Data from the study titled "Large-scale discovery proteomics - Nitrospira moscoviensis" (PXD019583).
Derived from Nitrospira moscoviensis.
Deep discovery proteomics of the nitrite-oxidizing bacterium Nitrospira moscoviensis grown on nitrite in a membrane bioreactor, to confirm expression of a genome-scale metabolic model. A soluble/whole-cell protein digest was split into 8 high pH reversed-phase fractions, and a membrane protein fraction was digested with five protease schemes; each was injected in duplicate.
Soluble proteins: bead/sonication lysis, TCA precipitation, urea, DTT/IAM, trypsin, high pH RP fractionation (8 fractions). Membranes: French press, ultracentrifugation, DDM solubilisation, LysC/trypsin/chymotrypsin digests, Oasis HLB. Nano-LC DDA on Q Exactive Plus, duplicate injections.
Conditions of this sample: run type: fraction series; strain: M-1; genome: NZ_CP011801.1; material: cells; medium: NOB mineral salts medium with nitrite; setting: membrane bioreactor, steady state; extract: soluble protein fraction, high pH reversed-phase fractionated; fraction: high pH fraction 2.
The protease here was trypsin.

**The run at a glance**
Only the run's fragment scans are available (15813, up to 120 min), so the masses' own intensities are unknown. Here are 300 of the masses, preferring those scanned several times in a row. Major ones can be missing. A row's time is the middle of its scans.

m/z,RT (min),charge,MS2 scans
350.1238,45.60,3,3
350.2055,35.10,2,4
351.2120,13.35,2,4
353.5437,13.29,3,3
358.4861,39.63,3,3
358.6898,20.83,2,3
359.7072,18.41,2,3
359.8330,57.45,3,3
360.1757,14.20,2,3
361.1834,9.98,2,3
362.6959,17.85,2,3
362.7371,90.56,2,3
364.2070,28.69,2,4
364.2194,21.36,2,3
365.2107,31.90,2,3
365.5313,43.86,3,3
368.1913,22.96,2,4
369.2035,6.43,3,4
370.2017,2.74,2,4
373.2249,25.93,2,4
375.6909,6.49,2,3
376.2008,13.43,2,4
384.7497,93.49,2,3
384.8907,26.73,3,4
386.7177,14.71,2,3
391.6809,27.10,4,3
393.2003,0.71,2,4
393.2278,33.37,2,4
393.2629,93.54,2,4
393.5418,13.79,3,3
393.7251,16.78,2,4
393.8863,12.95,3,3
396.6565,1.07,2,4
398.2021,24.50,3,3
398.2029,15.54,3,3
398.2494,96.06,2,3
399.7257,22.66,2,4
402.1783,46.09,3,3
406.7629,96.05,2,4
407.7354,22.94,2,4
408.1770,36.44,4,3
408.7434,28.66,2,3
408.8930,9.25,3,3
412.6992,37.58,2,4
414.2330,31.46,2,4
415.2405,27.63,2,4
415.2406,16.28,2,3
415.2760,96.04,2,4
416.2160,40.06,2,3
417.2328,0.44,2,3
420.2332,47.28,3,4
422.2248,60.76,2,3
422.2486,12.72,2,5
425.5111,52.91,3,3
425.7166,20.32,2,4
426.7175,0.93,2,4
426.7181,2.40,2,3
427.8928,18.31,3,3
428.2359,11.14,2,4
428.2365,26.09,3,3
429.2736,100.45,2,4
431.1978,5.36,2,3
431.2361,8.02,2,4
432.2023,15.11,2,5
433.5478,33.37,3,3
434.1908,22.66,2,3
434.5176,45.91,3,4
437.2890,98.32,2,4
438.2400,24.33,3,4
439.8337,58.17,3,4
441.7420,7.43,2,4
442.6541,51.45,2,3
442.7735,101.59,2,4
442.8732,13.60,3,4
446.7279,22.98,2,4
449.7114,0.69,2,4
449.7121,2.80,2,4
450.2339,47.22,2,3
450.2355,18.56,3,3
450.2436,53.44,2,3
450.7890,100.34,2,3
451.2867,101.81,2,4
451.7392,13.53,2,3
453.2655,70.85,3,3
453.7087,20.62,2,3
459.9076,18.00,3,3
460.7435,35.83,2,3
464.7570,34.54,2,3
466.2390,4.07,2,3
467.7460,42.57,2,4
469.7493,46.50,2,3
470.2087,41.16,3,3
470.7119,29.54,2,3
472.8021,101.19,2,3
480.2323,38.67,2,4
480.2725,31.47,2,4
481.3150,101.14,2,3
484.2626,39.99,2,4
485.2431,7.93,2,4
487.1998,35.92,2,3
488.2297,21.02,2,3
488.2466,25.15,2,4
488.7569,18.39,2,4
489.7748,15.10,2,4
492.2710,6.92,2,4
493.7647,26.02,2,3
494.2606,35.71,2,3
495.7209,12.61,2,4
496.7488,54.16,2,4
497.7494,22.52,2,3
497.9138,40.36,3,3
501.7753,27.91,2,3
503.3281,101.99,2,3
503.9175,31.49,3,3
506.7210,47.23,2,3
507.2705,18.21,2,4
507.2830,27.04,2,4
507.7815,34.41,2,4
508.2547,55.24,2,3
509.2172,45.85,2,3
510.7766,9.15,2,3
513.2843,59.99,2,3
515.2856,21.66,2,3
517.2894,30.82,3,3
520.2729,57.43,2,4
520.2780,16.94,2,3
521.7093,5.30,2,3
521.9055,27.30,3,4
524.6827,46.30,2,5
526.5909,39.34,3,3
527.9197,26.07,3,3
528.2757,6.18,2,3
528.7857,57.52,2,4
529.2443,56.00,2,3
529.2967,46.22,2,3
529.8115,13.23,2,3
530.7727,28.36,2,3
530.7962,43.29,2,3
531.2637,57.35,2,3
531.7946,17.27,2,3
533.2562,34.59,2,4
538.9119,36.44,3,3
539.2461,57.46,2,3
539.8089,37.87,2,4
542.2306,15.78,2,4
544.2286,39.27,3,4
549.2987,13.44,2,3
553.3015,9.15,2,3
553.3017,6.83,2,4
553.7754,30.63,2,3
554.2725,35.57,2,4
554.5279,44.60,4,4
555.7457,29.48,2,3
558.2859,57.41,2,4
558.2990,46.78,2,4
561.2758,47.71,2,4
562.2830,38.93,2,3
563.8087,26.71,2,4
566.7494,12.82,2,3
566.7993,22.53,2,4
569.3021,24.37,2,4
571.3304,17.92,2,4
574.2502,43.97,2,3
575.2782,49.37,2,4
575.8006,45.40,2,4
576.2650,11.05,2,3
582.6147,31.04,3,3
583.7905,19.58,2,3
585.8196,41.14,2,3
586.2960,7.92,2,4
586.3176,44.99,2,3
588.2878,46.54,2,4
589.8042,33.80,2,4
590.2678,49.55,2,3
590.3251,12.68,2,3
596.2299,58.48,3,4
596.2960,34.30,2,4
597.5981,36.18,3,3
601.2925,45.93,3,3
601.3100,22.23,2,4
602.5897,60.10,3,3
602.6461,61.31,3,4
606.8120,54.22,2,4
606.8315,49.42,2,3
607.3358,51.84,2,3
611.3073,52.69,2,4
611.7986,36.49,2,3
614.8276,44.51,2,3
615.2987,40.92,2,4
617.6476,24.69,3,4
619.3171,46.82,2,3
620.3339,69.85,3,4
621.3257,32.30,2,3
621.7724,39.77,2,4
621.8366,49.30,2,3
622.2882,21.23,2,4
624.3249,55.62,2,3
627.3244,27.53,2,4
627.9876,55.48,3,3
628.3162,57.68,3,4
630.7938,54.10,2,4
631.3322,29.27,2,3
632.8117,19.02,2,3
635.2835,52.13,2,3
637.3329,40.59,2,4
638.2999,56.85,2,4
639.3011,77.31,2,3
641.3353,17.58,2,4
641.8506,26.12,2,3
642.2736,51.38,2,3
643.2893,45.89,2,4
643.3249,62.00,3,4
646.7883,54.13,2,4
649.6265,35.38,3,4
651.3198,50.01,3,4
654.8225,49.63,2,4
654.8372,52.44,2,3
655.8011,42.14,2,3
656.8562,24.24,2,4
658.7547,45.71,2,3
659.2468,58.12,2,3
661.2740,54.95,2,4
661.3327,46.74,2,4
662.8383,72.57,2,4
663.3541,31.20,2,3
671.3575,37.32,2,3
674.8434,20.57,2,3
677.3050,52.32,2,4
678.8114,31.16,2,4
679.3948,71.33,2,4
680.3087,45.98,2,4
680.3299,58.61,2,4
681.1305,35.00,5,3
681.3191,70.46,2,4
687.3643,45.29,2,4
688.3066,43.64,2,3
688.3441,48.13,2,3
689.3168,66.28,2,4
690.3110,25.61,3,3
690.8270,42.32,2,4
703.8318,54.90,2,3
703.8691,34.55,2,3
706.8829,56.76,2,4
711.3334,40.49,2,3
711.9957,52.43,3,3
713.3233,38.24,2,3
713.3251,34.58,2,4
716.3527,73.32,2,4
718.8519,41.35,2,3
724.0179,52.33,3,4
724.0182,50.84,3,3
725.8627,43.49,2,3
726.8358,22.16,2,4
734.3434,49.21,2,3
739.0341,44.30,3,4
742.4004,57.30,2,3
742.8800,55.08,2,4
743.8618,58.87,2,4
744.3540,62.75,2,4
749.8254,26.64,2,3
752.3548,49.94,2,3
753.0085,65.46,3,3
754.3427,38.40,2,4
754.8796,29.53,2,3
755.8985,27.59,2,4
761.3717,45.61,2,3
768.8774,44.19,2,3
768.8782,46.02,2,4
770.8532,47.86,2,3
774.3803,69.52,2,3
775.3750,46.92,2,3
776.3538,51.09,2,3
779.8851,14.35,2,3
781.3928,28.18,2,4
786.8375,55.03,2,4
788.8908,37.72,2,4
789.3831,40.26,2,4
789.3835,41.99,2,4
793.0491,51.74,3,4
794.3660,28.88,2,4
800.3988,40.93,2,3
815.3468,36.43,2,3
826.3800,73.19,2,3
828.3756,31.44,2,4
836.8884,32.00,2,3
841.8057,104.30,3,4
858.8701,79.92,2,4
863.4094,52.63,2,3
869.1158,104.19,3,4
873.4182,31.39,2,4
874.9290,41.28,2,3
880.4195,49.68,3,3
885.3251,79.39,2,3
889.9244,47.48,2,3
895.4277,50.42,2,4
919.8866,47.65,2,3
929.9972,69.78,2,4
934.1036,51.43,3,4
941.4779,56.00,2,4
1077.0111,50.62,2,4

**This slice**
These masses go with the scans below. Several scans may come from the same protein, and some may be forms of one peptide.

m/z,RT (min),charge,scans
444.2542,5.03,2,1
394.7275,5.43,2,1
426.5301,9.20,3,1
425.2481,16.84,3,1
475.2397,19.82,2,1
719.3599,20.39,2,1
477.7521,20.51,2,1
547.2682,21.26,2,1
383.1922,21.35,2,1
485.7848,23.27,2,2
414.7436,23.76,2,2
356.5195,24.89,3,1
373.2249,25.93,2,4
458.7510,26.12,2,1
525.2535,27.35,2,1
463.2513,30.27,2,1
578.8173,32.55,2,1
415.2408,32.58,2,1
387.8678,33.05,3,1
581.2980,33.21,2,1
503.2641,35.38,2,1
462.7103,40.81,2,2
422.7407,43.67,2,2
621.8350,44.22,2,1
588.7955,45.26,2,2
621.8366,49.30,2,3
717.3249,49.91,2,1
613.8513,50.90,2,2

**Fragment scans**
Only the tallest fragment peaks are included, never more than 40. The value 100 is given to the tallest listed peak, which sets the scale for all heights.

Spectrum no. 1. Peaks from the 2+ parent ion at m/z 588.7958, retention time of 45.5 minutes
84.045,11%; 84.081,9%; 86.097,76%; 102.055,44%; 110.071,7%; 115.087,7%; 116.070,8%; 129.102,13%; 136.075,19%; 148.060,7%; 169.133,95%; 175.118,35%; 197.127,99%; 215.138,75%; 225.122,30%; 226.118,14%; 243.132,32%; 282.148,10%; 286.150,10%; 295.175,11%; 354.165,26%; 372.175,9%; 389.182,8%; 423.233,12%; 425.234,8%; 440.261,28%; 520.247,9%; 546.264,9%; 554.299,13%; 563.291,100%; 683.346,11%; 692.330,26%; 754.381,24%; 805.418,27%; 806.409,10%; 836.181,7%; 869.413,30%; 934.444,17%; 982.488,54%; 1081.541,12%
What each peak is: 175.118 y1; 563.291 y4; 282.148 y4^2+; 692.330 y5; 805.418 y6; 243.132 b2; 372.175 b3; 286.150 y2-NH3; 546.264 y4-NH3; 225.122 b2-H2O; 354.165 b3-H2O; 102.055 a1; 215.138 a2; 389.182 int PYQ; 84.045 E-H2O immonium; 86.097 L/I immonium; 136.075 Y immonium
Best candidate: ELELEPYQR
Assignment confidence: 99%
Source protein: PilZ domain-containing protein (NITMOv2_3245, A0A0K2GFA4)

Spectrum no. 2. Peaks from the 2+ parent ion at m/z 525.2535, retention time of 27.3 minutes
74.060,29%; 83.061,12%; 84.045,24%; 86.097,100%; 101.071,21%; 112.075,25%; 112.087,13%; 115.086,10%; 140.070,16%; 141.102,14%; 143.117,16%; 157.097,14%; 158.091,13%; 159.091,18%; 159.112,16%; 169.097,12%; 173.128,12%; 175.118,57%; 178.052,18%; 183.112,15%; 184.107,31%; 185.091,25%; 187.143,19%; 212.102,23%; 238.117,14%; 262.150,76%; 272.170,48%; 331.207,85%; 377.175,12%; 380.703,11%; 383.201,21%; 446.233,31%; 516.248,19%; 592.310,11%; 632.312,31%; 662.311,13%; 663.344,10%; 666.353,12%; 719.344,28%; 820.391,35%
What each peak is: 175.118 y1; 331.207 y3; 446.233 y4; 632.312 y5; 719.344 y6; 820.391 y7; 158.091 y1-NH3; 212.102 b2-H2O; 101.071 a1; 516.248 prec-H2O^2+; 74.060 T immonium; 84.045 Q-NH3 immonium; 112.087 R-NH3 immonium; 159.091 W immonium
Best candidate: QTTSWDGVR
Assignment confidence: 99%
Source protein: EVE domain-containing protein (NITMOv2_4415, A0A0K2GIL6)

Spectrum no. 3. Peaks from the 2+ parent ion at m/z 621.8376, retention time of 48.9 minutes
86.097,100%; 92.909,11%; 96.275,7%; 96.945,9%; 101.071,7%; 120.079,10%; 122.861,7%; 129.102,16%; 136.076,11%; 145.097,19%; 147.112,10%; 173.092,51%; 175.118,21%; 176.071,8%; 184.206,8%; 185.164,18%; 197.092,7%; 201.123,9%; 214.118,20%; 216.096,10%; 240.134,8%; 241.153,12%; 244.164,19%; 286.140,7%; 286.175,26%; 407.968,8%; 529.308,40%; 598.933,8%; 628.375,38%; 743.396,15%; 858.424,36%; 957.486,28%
What each peak is: 175.118 y1; 529.308 y5; 628.375 y6; 743.396 y7; 858.424 y8; 957.486 y9; 173.092 b2; 286.175 b3; 145.097 a2; 201.123 int VT; 86.097 L/I immonium
Best candidate: TAIVDDVPGVTR
Assignment confidence: 99%
Source protein: GTPase Der (der, A0A0K2GJ36)

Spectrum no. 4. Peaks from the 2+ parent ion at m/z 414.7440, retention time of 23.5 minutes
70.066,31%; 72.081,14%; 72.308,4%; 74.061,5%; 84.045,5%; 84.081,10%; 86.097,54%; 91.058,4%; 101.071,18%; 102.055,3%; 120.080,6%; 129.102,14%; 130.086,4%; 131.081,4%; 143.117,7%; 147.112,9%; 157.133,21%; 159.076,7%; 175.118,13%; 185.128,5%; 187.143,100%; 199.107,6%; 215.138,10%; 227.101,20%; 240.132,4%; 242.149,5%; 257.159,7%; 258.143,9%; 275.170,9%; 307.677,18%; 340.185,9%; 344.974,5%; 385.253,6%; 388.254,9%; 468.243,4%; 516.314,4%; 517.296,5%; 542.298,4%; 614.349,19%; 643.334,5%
What each peak is: 147.112 y1; 275.170 y2; 388.254 y3; 517.296 y4; 614.349 y5; 307.677 y5^2+; 215.138 b2; 129.102 y1-H2O; 130.086 y1-NH3; 257.159 y2-H2O; 258.143 y2-NH3; 74.061 a1; 187.143 a2; 199.107 int PE-CO; 227.101 int PE; 242.149 int IQ; 340.185 int LPE; 468.243 int PEIQ; 70.066 P immonium; 84.045 E-H2O immonium; 84.081 K-NH3 immonium; 86.097 L/I immonium; 101.071 Q immonium; 102.055 E immonium
Best candidate: TLPEIQK
Assignment confidence: 99%
Source protein: UDP-glucose 4-epimerase (capD, A0A0K2GG11)

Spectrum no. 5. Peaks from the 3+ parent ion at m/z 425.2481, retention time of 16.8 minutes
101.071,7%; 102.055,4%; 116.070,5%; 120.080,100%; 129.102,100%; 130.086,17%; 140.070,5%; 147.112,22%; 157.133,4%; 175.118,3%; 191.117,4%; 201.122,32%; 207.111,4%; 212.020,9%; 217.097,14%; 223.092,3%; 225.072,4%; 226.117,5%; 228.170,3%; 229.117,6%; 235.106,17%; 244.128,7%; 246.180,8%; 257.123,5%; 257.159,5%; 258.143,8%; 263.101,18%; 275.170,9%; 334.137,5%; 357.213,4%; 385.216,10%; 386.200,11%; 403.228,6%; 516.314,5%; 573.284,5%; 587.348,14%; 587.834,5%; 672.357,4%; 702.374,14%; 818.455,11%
What each peak is: 147.112 y1; 246.180 y2; 818.455 y7; 587.834 y10^2+; 228.170 b2; 672.357 b6; 129.102 y1-H2O; 130.086 y1-NH3; 357.213 y6-H2O^2+; 102.055 E immonium
Best candidate: VKDLSEDKIVK
Assignment confidence: 90%
Source protein: Small ribosomal subunit protein uS13 (rpsM, A0A0K2G9N0)

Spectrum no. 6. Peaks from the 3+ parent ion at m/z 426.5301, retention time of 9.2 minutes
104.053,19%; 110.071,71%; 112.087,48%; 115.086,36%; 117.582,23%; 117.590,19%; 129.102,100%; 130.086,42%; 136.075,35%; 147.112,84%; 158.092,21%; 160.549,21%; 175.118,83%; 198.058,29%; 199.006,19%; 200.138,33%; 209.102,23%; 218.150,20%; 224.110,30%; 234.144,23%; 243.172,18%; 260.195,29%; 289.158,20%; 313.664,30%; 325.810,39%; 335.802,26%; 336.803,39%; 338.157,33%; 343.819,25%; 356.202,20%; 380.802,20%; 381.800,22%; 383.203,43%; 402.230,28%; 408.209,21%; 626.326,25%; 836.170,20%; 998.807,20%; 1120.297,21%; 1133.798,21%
What each peak is: none made
Best candidate: no confident match

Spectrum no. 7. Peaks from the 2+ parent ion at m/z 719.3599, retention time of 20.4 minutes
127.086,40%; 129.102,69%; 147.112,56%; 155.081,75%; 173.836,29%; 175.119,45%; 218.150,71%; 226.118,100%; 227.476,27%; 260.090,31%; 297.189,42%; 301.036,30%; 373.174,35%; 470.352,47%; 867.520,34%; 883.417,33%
What each peak is: 147.112 y1; 218.150 y2; 883.417 y8; 155.081 b2; 226.118 b3; 129.102 y1-H2O; 127.086 a2
Best candidate: GPAVQTHNALDDAK at M+1
Assignment confidence: 85%
Lower-ranked matches: other - 15%
Source protein: Exonuclease domain-containing protein (NITMOv2_2945, A0A0K2GEG1)

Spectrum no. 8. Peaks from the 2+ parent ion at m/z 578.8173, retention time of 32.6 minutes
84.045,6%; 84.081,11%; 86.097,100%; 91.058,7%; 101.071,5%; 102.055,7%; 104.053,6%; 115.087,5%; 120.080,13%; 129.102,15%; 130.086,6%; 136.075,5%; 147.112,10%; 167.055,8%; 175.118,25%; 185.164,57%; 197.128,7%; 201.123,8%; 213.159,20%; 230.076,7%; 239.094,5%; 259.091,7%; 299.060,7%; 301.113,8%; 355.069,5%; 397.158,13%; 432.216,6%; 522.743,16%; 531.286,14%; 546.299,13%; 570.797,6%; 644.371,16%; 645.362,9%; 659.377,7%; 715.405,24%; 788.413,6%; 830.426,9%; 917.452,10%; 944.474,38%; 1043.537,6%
What each peak is: 175.118 y1; 432.216 y3; 531.286 y4; 644.371 y5; 715.405 y6; 830.426 y7; 944.474 y8; 1043.537 y9; 213.159 b2; 185.164 a2; 230.076 int ND; 301.113 int NDA; 84.045 E-H2O immonium; 86.097 L/I immonium; 101.071 Q immonium; 102.055 E immonium
Best candidate: IVNDALVQER
Assignment confidence: 99%
Source protein: Protein NO VEIN C-terminal domain-containing protein (NITMOv2_2043, A0A0K2GBY8)

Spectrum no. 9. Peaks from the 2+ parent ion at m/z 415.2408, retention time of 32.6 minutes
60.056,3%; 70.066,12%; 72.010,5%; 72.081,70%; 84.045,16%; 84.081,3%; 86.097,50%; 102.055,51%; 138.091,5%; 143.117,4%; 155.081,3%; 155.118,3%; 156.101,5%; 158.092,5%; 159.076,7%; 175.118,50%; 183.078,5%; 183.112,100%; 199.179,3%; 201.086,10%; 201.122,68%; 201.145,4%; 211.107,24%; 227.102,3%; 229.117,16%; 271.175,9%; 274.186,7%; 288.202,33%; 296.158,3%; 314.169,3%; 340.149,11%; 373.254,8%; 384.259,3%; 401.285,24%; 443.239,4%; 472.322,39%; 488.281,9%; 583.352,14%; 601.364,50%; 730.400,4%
What each peak is: 175.118 y1; 288.202 y2; 401.285 y3; 472.322 y4; 601.364 y5; 229.117 b2; 158.092 y1-NH3; 271.175 y2-NH3; 384.259 y3-NH3; 583.352 y5-H2O; 211.107 b2-H2O; 340.149 b3-H2O; 102.055 a1; 201.122 a2; 201.086 int EA; 296.158 int EAL-H2O; 314.169 int EAL; 72.081 V immonium; 84.045 E-H2O immonium; 86.097 L/I immonium
Best candidate: EVEALLR
Assignment confidence: 99%
Source protein: UDP-glucose 4-epimerase (capD, A0A0K2GG11)

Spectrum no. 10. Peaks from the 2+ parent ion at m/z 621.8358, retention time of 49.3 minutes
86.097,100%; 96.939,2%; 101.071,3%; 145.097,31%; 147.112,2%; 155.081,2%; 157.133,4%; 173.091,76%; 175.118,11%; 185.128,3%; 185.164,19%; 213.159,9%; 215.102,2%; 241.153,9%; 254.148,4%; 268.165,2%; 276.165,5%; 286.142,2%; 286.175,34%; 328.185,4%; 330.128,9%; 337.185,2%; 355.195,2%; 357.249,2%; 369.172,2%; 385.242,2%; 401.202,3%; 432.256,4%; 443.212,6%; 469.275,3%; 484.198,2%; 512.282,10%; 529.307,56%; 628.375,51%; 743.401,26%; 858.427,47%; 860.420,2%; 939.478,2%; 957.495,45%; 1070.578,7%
Same precursor as scan 3 and at about the same time. The peaks in common include scan 3's b2, b3, y1, y5, y6, y7, y8 and y9.
What each peak is: 175.118 y1; 276.165 y2; 432.256 y4; 529.307 y5; 628.375 y6; 743.401 y7; 858.427 y8; 957.495 y9; 1070.578 y10; 173.091 b2; 286.175 b3; 385.242 b4; 512.282 y5-NH3; 939.478 y9-H2O; 155.081 b2-H2O; 268.165 b3-H2O; 145.097 a2; 357.249 a4; 157.133 int AI-CO; 185.128 int AI; 185.164 int IV-CO; 213.159 int IV; 215.102 int VD; 254.148 int VPG; 328.185 int IVD; 330.128 int VDD; 355.195 int PGVT; 369.172 int DVPG; 443.212 int IVDD; 86.097 L/I immonium
Best candidate: TAIVDDVPGVTR
Assignment confidence: 99%
Source protein: GTPase Der (der, A0A0K2GJ36)

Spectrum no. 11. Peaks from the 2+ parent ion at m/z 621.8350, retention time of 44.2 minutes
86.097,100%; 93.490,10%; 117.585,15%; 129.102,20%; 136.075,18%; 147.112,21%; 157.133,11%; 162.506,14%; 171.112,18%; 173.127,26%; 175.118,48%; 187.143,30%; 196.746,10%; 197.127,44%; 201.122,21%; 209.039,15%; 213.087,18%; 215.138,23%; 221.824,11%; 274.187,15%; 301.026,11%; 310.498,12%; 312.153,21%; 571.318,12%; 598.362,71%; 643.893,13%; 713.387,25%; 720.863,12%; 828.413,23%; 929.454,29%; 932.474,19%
What each peak is: 175.118 y1; 274.187 y2; 598.362 y6; 713.387 y7; 828.413 y8; 929.454 y9; 215.138 b2; 197.127 b2-H2O; 187.143 a2; 171.112 int GI; 173.127 int TV-CO; 201.122 int TV; 86.097 L/I immonium
Best candidate: ITVTDN(+0.98)GPGIVR
Assignment confidence: 99%
Source protein: Type 2 DNA topoisomerase 6 subunit B (top6B, A0A0K2GCK6)

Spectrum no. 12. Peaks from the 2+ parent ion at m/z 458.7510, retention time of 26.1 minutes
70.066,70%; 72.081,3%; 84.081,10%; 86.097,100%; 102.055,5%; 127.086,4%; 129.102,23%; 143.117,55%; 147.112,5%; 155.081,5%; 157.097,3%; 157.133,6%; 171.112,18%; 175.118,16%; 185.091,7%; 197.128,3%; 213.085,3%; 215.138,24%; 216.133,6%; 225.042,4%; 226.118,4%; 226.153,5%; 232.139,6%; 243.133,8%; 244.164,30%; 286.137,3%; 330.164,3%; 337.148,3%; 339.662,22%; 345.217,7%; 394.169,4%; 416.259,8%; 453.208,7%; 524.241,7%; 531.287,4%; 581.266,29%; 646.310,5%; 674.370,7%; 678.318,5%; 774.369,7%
What each peak is: 147.112 y1; 244.164 y2; 345.217 y3; 674.370 y6; 243.133 b2; 129.102 y1-H2O; 226.153 y2-H2O; 215.138 a2; 330.164 int TDL; 70.066 P immonium; 84.081 K-NH3 immonium; 86.097 L/I immonium; 102.055 E immonium
Best candidate: LETDLTPK
Assignment confidence: 98%
Source protein: 2-amino-4-hydroxy-6-hydroxymethyldihydropteridine pyrophosphokinase (folK, A0A0K2G7E5)
Another precursor seems to contribute: GLDPSKQDDAIGR, charge 3, m/z 457.90; its peaks: 171.112 b2; 175.118 y1; 232.139 y2; 286.137 b3; 416.259 y4; 531.287 y5; 646.310 y6; 774.369 y7

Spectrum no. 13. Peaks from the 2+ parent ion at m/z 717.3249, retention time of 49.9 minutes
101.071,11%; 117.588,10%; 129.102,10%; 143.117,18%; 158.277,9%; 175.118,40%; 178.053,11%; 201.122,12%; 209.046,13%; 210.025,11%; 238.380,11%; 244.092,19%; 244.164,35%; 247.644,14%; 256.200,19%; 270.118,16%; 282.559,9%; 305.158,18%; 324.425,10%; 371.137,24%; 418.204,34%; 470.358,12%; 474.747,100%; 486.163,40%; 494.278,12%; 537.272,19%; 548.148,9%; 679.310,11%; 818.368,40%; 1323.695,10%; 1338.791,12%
What each peak is: 175.118 y1; 494.278 y3; 418.204 y6^2+; 474.747 y7^2+; 371.137 b3; 486.163 b4; 818.368 y6-NH3; 244.092 int QD; 101.071 Q immonium
Best candidate: (-17.03)-QMQDIPEDRYR
Assignment confidence: 99%
Source protein: Hemerythrin-like domain-containing protein (NITMOv2_3944, A0A0K2GHI6)

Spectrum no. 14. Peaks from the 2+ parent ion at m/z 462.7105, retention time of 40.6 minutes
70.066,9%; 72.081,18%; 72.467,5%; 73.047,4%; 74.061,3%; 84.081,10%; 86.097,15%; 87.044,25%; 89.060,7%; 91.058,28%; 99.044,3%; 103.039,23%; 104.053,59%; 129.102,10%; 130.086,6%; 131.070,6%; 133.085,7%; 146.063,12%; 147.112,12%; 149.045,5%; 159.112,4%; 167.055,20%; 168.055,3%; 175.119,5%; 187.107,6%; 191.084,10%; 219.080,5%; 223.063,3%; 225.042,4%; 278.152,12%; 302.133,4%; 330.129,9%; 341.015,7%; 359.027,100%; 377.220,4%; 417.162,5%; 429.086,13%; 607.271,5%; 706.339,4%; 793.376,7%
What each peak is: 147.112 y1; 278.152 y2; 377.220 y3; 607.271 y5; 706.339 y6; 793.376 y7; 219.080 b2; 129.102 y1-H2O; 130.086 y1-NH3; 191.084 a2; 302.133 int SVD; 330.129 int VDD; 417.162 int SVDD; 72.081 V immonium; 84.081 K-NH3 immonium; 104.053 M immonium
Best candidate: MSVDDVMK
Assignment confidence: 99%
Source protein: UDP-glucose 4-epimerase (capD, A0A0K2GG11)

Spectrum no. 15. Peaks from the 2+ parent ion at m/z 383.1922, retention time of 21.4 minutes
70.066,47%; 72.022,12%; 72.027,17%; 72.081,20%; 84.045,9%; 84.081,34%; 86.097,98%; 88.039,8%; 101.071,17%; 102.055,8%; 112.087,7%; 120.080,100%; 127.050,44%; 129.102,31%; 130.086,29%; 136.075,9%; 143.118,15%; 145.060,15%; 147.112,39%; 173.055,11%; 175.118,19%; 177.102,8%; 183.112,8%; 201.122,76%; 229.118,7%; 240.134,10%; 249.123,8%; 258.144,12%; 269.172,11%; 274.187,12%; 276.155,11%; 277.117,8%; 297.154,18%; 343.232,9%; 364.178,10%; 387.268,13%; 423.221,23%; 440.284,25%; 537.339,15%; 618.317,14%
What each peak is: 147.112 y1; 276.155 y2; 423.221 y3; 173.055 b2; 129.102 y1-H2O; 130.086 y1-NH3; 258.144 y2-H2O; 145.060 a2; 84.045 E-H2O immonium; 84.081 K-NH3 immonium; 86.097 L/I immonium; 88.039 D immonium; 102.055 E immonium; 120.080 F immonium
Best candidate: GDGIFEK
Assignment confidence: 98%
Source protein: Cytochrome c domain-containing protein (NITMOv2_4195, A0A0K2GI03)

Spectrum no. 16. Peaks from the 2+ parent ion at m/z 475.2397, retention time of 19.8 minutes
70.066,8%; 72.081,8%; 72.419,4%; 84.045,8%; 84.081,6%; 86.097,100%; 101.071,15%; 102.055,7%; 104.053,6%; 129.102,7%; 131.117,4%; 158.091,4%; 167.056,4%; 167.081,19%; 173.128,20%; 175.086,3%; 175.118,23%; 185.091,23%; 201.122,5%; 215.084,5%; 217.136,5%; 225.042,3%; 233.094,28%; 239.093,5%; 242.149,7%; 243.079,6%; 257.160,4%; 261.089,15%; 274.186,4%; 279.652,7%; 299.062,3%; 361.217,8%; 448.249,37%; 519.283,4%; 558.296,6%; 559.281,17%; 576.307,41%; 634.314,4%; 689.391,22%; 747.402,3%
What each peak is: 175.118 y1; 274.186 y2; 361.217 y3; 448.249 y4; 576.307 y5; 689.391 y6; 261.089 b2; 158.091 y1-NH3; 257.160 y2-NH3; 558.296 y5-H2O; 559.281 y5-NH3; 279.652 y5-H2O^2+; 243.079 b2-H2O; 102.055 a1; 233.094 a2; 242.149 int IQ; 72.081 V immonium; 84.045 E-H2O immonium; 86.097 L/I immonium; 101.071 Q immonium; 104.053 M immonium
Best candidate: EMIQSSVR
Assignment confidence: 99%
Source protein: Tetratricopeptide repeat protein (NITMOv2_0142, A0A0K2G7J6)

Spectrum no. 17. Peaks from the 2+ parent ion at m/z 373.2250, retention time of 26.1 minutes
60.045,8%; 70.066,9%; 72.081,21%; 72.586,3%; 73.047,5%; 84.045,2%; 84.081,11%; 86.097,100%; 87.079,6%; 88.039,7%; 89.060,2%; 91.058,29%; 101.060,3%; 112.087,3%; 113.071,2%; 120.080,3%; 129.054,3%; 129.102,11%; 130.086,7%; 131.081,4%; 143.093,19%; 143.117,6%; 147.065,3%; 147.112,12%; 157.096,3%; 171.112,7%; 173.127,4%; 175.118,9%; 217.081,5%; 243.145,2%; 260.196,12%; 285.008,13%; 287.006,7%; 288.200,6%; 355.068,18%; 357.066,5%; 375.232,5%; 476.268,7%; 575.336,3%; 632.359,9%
What each peak is: 147.112 y1; 260.196 y2; 476.268 y4; 575.336 y5; 632.359 y6; 171.112 b2; 129.102 y1-H2O; 130.086 y1-NH3; 143.117 a2; 157.096 int GV; 217.081 int SE; 60.045 S immonium; 72.081 V immonium; 84.045 E-H2O immonium; 84.081 K-NH3 immonium; 86.097 L/I immonium
Best candidate: LGVSELK
Assignment confidence: 99%
Source protein: 2-aminoethylphosphonate--pyruvate transaminase (phnW, A0A0K2G858)

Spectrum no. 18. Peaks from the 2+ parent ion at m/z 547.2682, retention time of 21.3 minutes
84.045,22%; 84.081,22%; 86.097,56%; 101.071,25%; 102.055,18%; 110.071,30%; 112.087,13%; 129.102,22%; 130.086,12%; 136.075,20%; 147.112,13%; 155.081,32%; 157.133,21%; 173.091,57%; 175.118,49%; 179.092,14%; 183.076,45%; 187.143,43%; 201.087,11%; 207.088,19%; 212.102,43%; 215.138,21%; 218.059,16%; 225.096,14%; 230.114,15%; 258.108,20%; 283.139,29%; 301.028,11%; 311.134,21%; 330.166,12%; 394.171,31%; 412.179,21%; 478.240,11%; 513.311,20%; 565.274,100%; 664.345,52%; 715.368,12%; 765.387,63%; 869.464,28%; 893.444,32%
What each peak is: 175.118 y1; 478.240 y4; 565.274 y5; 283.139 y5^2+; 664.345 y6; 765.387 y7; 893.444 y9; 201.087 b2; 258.108 b3; 183.076 b2-H2O; 311.134 b4-H2O; 412.179 b5-H2O; 102.055 a1; 173.091 a2; 230.114 a3; 84.045 E-H2O immonium; 112.087 R-NH3 immonium
Best candidate: EAGATVSATMR
Assignment confidence: 99%
Source protein: Tetratricopeptide repeat protein (NITMOv2_0142, A0A0K2G7J6)

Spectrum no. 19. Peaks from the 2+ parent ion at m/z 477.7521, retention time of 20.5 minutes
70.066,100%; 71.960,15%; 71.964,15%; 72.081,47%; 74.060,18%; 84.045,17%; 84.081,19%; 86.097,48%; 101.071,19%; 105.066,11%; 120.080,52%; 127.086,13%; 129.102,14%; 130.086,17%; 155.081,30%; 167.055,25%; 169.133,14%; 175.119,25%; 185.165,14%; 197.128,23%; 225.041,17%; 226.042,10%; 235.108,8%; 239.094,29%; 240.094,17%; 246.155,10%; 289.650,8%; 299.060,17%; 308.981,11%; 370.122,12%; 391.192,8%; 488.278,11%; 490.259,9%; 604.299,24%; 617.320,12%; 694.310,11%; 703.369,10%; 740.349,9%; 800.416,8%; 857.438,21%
What each peak is: 175.119 y1; 391.192 y3; 490.259 y4; 604.299 y5; 703.369 y6; 800.416 y7; 857.438 y8; 155.081 b2; 127.086 a2; 70.066 P immonium; 72.081 V immonium; 84.045 E-H2O immonium
Best candidate: PGPVNVSER
Assignment confidence: 99%
Source protein: 2-aminoethylphosphonate--pyruvate transaminase (phnW, A0A0K2G858)

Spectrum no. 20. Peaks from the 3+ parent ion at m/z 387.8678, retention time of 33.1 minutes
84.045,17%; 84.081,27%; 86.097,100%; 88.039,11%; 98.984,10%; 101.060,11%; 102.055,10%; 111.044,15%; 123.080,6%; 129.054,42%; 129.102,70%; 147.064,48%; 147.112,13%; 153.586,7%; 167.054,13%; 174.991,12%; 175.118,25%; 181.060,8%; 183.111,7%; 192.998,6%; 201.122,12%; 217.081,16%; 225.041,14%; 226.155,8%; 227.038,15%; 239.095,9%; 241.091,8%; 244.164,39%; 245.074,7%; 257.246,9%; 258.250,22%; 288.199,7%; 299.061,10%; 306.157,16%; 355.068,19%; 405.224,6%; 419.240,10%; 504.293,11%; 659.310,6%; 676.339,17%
What each peak is: 175.118 y1; 306.157 y2; 419.240 y3; 676.339 y5; 245.074 b2; 659.310 y5-NH3; 88.039 a1; 217.081 a2; 84.045 E-H2O immonium; 84.081 K-NH3 immonium; 86.097 L/I immonium; 102.055 E immonium
Best candidate: DELKQELMR
Assignment confidence: 99%
Source protein: UDP-glucose 4-epimerase (capD, A0A0K2GG11)

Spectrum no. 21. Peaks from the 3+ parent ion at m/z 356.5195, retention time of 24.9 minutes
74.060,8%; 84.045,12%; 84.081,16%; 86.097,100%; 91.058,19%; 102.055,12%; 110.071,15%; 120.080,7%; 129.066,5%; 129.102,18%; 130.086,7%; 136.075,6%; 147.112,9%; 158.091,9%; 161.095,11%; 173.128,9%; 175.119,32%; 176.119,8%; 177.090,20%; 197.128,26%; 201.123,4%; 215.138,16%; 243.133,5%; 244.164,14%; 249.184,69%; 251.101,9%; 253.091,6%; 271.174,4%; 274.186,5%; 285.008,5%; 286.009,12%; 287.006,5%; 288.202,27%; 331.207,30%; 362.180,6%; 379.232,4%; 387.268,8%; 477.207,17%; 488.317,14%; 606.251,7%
What each peak is: 175.119 y1; 274.186 y2; 331.207 y3; 243.133 b2; 158.091 y1-NH3; 362.180 b3-H2O; 477.207 b4-H2O; 606.251 b5-H2O; 102.055 a1; 215.138 a2; 253.091 int HD; 84.045 E-H2O immonium; 86.097 L/I immonium; 110.071 H immonium
Best candidate: ELHDELGVR
Assignment confidence: 70%
Lower-ranked matches: other - 30%
Source protein: Nitrogen regulation protein B (NITMOv2_3971, A0A0K2GHC1), if the peptide is right

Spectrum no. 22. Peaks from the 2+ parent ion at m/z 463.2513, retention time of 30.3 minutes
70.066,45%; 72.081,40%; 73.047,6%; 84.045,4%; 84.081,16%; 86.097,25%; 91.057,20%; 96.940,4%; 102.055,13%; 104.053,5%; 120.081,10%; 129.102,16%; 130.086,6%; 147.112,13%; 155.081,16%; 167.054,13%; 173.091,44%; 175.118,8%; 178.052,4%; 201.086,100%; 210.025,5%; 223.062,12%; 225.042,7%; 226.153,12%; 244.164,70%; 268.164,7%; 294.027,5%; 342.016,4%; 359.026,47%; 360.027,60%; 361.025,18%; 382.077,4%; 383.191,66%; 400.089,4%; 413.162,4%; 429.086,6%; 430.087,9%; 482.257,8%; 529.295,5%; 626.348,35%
What each peak is: 147.112 y1; 244.164 y2; 529.295 y5; 626.348 y6; 201.086 b2; 129.102 y1-H2O; 130.086 y1-NH3; 226.153 y2-H2O; 173.091 a2; 155.081 int PG; 268.164 int PGL; 383.191 int EVPG; 70.066 P immonium; 72.081 V immonium; 84.045 E-H2O immonium; 84.081 K-NH3 immonium; 86.097 L/I immonium; 102.055 E immonium
Best candidate: AEVPGLDPK
Assignment confidence: 99%
Source protein: Putative Molecular chaperone (NITMOv2_2007, A0A0K2GC51)

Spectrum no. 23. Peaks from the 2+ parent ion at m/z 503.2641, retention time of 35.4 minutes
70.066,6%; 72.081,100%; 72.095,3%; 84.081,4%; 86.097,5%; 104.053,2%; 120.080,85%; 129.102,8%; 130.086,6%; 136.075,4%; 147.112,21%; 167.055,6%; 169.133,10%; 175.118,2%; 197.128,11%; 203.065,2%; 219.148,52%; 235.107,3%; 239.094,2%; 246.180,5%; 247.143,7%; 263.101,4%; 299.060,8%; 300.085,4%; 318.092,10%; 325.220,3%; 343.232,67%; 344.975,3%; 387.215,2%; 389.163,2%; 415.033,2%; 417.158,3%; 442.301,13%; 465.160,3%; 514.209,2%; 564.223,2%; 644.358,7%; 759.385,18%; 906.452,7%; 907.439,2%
What each peak is: 147.112 y1; 246.180 y2; 343.232 y3; 442.301 y4; 644.358 y6; 759.385 y7; 906.452 y8; 247.143 b2; 564.223 b5; 129.102 y1-H2O; 130.086 y1-NH3; 325.220 y3-H2O; 219.148 a2; 169.133 int VP-CO; 197.128 int VP; 203.065 int DS; 235.107 int FD-CO; 263.101 int FD; 318.092 int DSD; 417.158 int DSDV; 465.160 int FDSD; 70.066 P immonium; 72.081 V immonium; 84.081 K-NH3 immonium; 120.080 F immonium
Best candidate: VFDSDVPVK
Assignment confidence: 99%
Source protein: UDP-glucose 4-epimerase (capD, A0A0K2GG11)

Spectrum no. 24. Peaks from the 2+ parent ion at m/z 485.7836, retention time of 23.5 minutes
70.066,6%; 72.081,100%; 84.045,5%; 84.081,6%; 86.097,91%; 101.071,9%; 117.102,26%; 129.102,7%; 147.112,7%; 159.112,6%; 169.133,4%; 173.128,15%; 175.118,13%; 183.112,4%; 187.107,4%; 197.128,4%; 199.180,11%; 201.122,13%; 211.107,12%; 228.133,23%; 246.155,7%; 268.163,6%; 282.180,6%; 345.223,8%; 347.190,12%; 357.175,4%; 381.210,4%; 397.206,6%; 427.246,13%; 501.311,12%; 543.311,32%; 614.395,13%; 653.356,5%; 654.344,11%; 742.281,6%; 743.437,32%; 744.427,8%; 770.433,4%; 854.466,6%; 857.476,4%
What each peak is: 147.112 y1; 347.190 y3; 543.311 y5; 770.433 y7; 857.476 y8; 201.122 b2; 129.102 y1-H2O; 653.356 y6-H2O; 654.344 y6-NH3; 183.112 b2-H2O; 282.180 b3-H2O; 173.128 a2; 159.112 int SV-CO; 169.133 int PV-CO; 187.107 int SV; 197.128 int PV; 228.133 int VQ; 268.163 int PVA; 397.206 int PVAE; 70.066 P immonium; 72.081 V immonium; 84.045 E-H2O immonium; 84.081 K-NH3 immonium; 86.097 L/I immonium; 101.071 Q immonium
Best candidate: LSVQPVAEK
Assignment confidence: 90%
Source protein: EVE domain-containing protein (NITMOv2_4415, A0A0K2GIL6)

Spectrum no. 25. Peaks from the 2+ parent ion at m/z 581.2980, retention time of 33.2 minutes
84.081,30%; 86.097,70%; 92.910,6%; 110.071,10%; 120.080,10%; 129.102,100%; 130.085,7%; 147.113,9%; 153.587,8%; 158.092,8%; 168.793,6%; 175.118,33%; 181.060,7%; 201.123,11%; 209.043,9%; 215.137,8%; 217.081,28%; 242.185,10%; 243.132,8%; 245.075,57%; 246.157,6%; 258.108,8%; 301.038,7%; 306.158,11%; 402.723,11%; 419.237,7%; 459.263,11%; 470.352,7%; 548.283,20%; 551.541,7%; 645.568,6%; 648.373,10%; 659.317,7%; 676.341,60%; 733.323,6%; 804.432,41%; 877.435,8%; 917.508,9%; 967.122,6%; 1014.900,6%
Same neutral mass as scan 20, in a different charge state and at about the same time. Recurring here: scan 20's b2, y1, y2, y3 and y5.
What each peak is: 175.118 y1; 306.158 y2; 419.237 y3; 548.283 y4; 676.341 y5; 804.432 y6; 402.723 y6^2+; 459.263 y7^2+; 245.075 b2; 158.092 y1-NH3; 659.317 y5-NH3; 217.081 a2; 215.137 int EL-CO; 242.185 int LK; 243.132 int EL; 258.108 int QE; 84.081 K-NH3 immonium; 86.097 L/I immonium
Best candidate: DELKQELMR
Assignment confidence: 99%
Source protein: UDP-glucose 4-epimerase (capD, A0A0K2GG11)

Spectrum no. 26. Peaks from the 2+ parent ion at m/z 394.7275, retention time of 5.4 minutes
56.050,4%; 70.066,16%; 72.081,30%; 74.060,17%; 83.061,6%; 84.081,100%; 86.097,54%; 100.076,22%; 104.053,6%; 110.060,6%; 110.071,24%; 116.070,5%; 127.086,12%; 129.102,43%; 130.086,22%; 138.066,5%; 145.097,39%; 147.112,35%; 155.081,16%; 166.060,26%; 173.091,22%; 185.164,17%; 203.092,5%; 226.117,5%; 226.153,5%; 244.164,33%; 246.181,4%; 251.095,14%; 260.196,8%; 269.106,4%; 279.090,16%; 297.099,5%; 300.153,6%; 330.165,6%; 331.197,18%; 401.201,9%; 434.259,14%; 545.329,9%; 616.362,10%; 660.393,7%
What each peak is: 147.112 y1; 244.164 y2; 331.197 y3; 545.329 y5; 616.362 y6; 173.091 b2; 129.102 y1-H2O; 130.086 y1-NH3; 226.153 y2-H2O; 155.081 b2-H2O; 226.117 b3-H2O; 145.097 a2; 70.066 P immonium; 74.060 T immonium; 84.081 K-NH3 immonium; 86.097 L/I immonium
Best candidate: ATATISPK
Assignment confidence: 99%
Source protein: Transcriptional regulator, AbrB family (NITMOv2_4304, A0A0K2GIC0)

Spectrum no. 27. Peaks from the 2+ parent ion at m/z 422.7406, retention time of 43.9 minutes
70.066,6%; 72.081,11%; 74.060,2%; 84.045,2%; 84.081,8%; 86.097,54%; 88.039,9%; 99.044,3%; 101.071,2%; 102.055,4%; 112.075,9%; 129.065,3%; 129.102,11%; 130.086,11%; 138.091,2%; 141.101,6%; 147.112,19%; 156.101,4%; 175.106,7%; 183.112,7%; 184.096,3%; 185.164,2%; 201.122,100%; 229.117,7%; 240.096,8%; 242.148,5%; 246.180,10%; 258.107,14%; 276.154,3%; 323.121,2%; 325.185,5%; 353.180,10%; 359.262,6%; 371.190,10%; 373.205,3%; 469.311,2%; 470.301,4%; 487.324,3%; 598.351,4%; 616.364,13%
What each peak is: 147.112 y1; 246.180 y2; 359.262 y3; 487.324 y4; 616.364 y5; 229.117 b2; 129.102 y1-H2O; 130.086 y1-NH3; 469.311 y4-H2O; 598.351 y5-H2O; 88.039 a1; 201.122 a2; 240.096 int EQ-H2O; 242.148 int QL; 258.107 int EQ; 353.180 int LEQ-H2O; 371.190 int LEQ; 72.081 V immonium; 84.045 E-H2O immonium; 84.081 K-NH3 immonium; 86.097 L/I immonium; 101.071 Q immonium; 102.055 E immonium
Best candidate: DLEQLVK
Assignment confidence: 99%
Source protein: Acetoacetate metabolism regulatory protein AtoC (atoC, A0A0K2G9H9)

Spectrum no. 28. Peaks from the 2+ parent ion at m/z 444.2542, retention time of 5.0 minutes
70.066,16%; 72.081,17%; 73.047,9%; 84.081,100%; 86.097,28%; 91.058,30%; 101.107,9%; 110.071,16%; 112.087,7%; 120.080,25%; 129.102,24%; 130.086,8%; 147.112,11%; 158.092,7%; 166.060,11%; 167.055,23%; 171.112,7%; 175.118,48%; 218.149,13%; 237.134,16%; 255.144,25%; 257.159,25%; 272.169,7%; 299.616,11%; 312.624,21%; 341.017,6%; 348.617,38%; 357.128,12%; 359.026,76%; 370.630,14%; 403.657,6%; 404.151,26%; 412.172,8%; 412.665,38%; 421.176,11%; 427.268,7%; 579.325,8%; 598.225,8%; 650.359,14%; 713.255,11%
What each peak is: none made
Best candidate: no reliable match

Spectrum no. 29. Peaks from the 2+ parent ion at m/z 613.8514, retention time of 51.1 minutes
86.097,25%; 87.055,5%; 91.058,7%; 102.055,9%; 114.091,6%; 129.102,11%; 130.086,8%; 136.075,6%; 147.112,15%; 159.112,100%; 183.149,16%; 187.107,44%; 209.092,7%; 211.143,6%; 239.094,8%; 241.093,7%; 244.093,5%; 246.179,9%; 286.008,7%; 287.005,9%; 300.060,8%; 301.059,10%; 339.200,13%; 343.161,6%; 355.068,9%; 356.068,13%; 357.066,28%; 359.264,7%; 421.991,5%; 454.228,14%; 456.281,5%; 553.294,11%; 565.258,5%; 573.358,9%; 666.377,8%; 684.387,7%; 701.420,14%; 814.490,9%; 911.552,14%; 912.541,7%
What each peak is: 147.112 y1; 246.179 y2; 359.264 y3; 573.358 y5; 701.420 y6; 911.552 y8; 456.281 y8^2+; 187.107 b2; 129.102 y1-H2O; 130.086 y1-NH3; 684.387 y6-NH3; 159.112 a2; 183.149 int PI-CO; 211.143 int PI; 244.093 int QD; 339.200 int PIQ; 343.161 int QDV; 454.228 int PIQD; 553.294 int PIQDV; 666.377 int PIQDVI; 86.097 L/I immonium; 102.055 E immonium
Best candidate: SVEPIQDVIVK
Assignment confidence: 99%
Source protein: Acriflavin resistance protein acrB (acrB, A0A0K2G7X4)

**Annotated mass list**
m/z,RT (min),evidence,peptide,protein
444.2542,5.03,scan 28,unknown,-
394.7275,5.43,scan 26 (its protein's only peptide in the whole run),ATATISPK,"Transcriptional regulator, AbrB family (A0A0K2GIC0) (rests on one peptide)"
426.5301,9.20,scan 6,unknown,-
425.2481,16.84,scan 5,VKDLSEDKIVK,rpsM
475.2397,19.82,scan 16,EMIQSSVR,Tetratricopeptide repeat protein (A0A0K2G7J6)
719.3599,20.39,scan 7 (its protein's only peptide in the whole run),GPAVQTHNALDDAK at M+1,Exonuclease domain-containing protein (A0A0K2GEG1) (rests on one peptide)
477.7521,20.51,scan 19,PGPVNVSER,phnW
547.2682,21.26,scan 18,EAGATVSATMR,Tetratricopeptide repeat protein (A0A0K2G7J6)
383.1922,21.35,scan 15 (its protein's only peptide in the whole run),GDGIFEK,Cytochrome c domain-containing protein (A0A0K2GI03) (rests on one peptide)
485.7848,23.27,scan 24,LSVQPVAEK,EVE domain-containing protein (A0A0K2GIL6)
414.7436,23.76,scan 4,TLPEIQK,capD
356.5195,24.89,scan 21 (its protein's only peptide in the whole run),ELHDELGVR (uncertain),"Nitrogen regulation protein B (A0A0K2GHC1), if the peptide is right (rests on one peptide)"
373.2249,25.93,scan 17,LGVSELK,phnW
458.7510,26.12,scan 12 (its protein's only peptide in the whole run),LETDLTPK,folK (rests on one peptide)
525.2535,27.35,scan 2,QTTSWDGVR,EVE domain-containing protein (A0A0K2GIL6)
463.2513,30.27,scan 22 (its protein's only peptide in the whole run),AEVPGLDPK,Putative Molecular chaperone (A0A0K2GC51) (rests on one peptide)
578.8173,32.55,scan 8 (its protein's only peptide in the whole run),IVNDALVQER,Protein NO VEIN C-terminal domain-containing protein (A0A0K2GBY8) (rests on one peptide)
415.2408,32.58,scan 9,EVEALLR,capD
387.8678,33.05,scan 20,DELKQELMR,capD
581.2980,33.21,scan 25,DELKQELMR,capD
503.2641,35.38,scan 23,VFDSDVPVK,capD
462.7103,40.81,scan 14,MSVDDVMK,capD
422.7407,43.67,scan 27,DLEQLVK,atoC
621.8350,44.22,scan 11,ITVTDN(+0.98)GPGIVR,top6B
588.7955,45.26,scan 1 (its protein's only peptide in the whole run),ELELEPYQR,PilZ domain-containing protein (A0A0K2GFA4) (rests on one peptide)
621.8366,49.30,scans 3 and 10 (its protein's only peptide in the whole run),TAIVDDVPGVTR,der (rests on one peptide)
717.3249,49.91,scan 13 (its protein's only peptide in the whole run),(-17.03)-QMQDIPEDRYR,Hemerythrin-like domain-containing protein (A0A0K2GHI6) (rests on one peptide)
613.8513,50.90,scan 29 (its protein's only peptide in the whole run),SVEPIQDVIVK,acrB (rests on one peptide)

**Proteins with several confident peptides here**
- Scans 2 and 24: 2 peptides of EVE domain-containing protein (NITMOv2_4415, A0A0K2GIL6). These scans cover residues 35-43 and 145-153 of its 164 residues.
- Scans 4, 9, 14, 20, 23 and 25: 5 peptides of UDP-glucose 4-epimerase (capD, A0A0K2GG11). These scans cover residues 41-49, 68-75, 244-252 and 322-335 of its 341 residues.
- Scans 16 and 18: 2 peptides of Tetratricopeptide repeat protein (NITMOv2_0142, A0A0K2G7J6). These scans cover residues 25-35 and 124-131 of its 177 residues.
- Scans 17 and 19: 2 peptides of 2-aminoethylphosphonate--pyruvate transaminase (phnW, A0A0K2G858). These scans cover residues 6-14 and 102-108 of its 360 residues.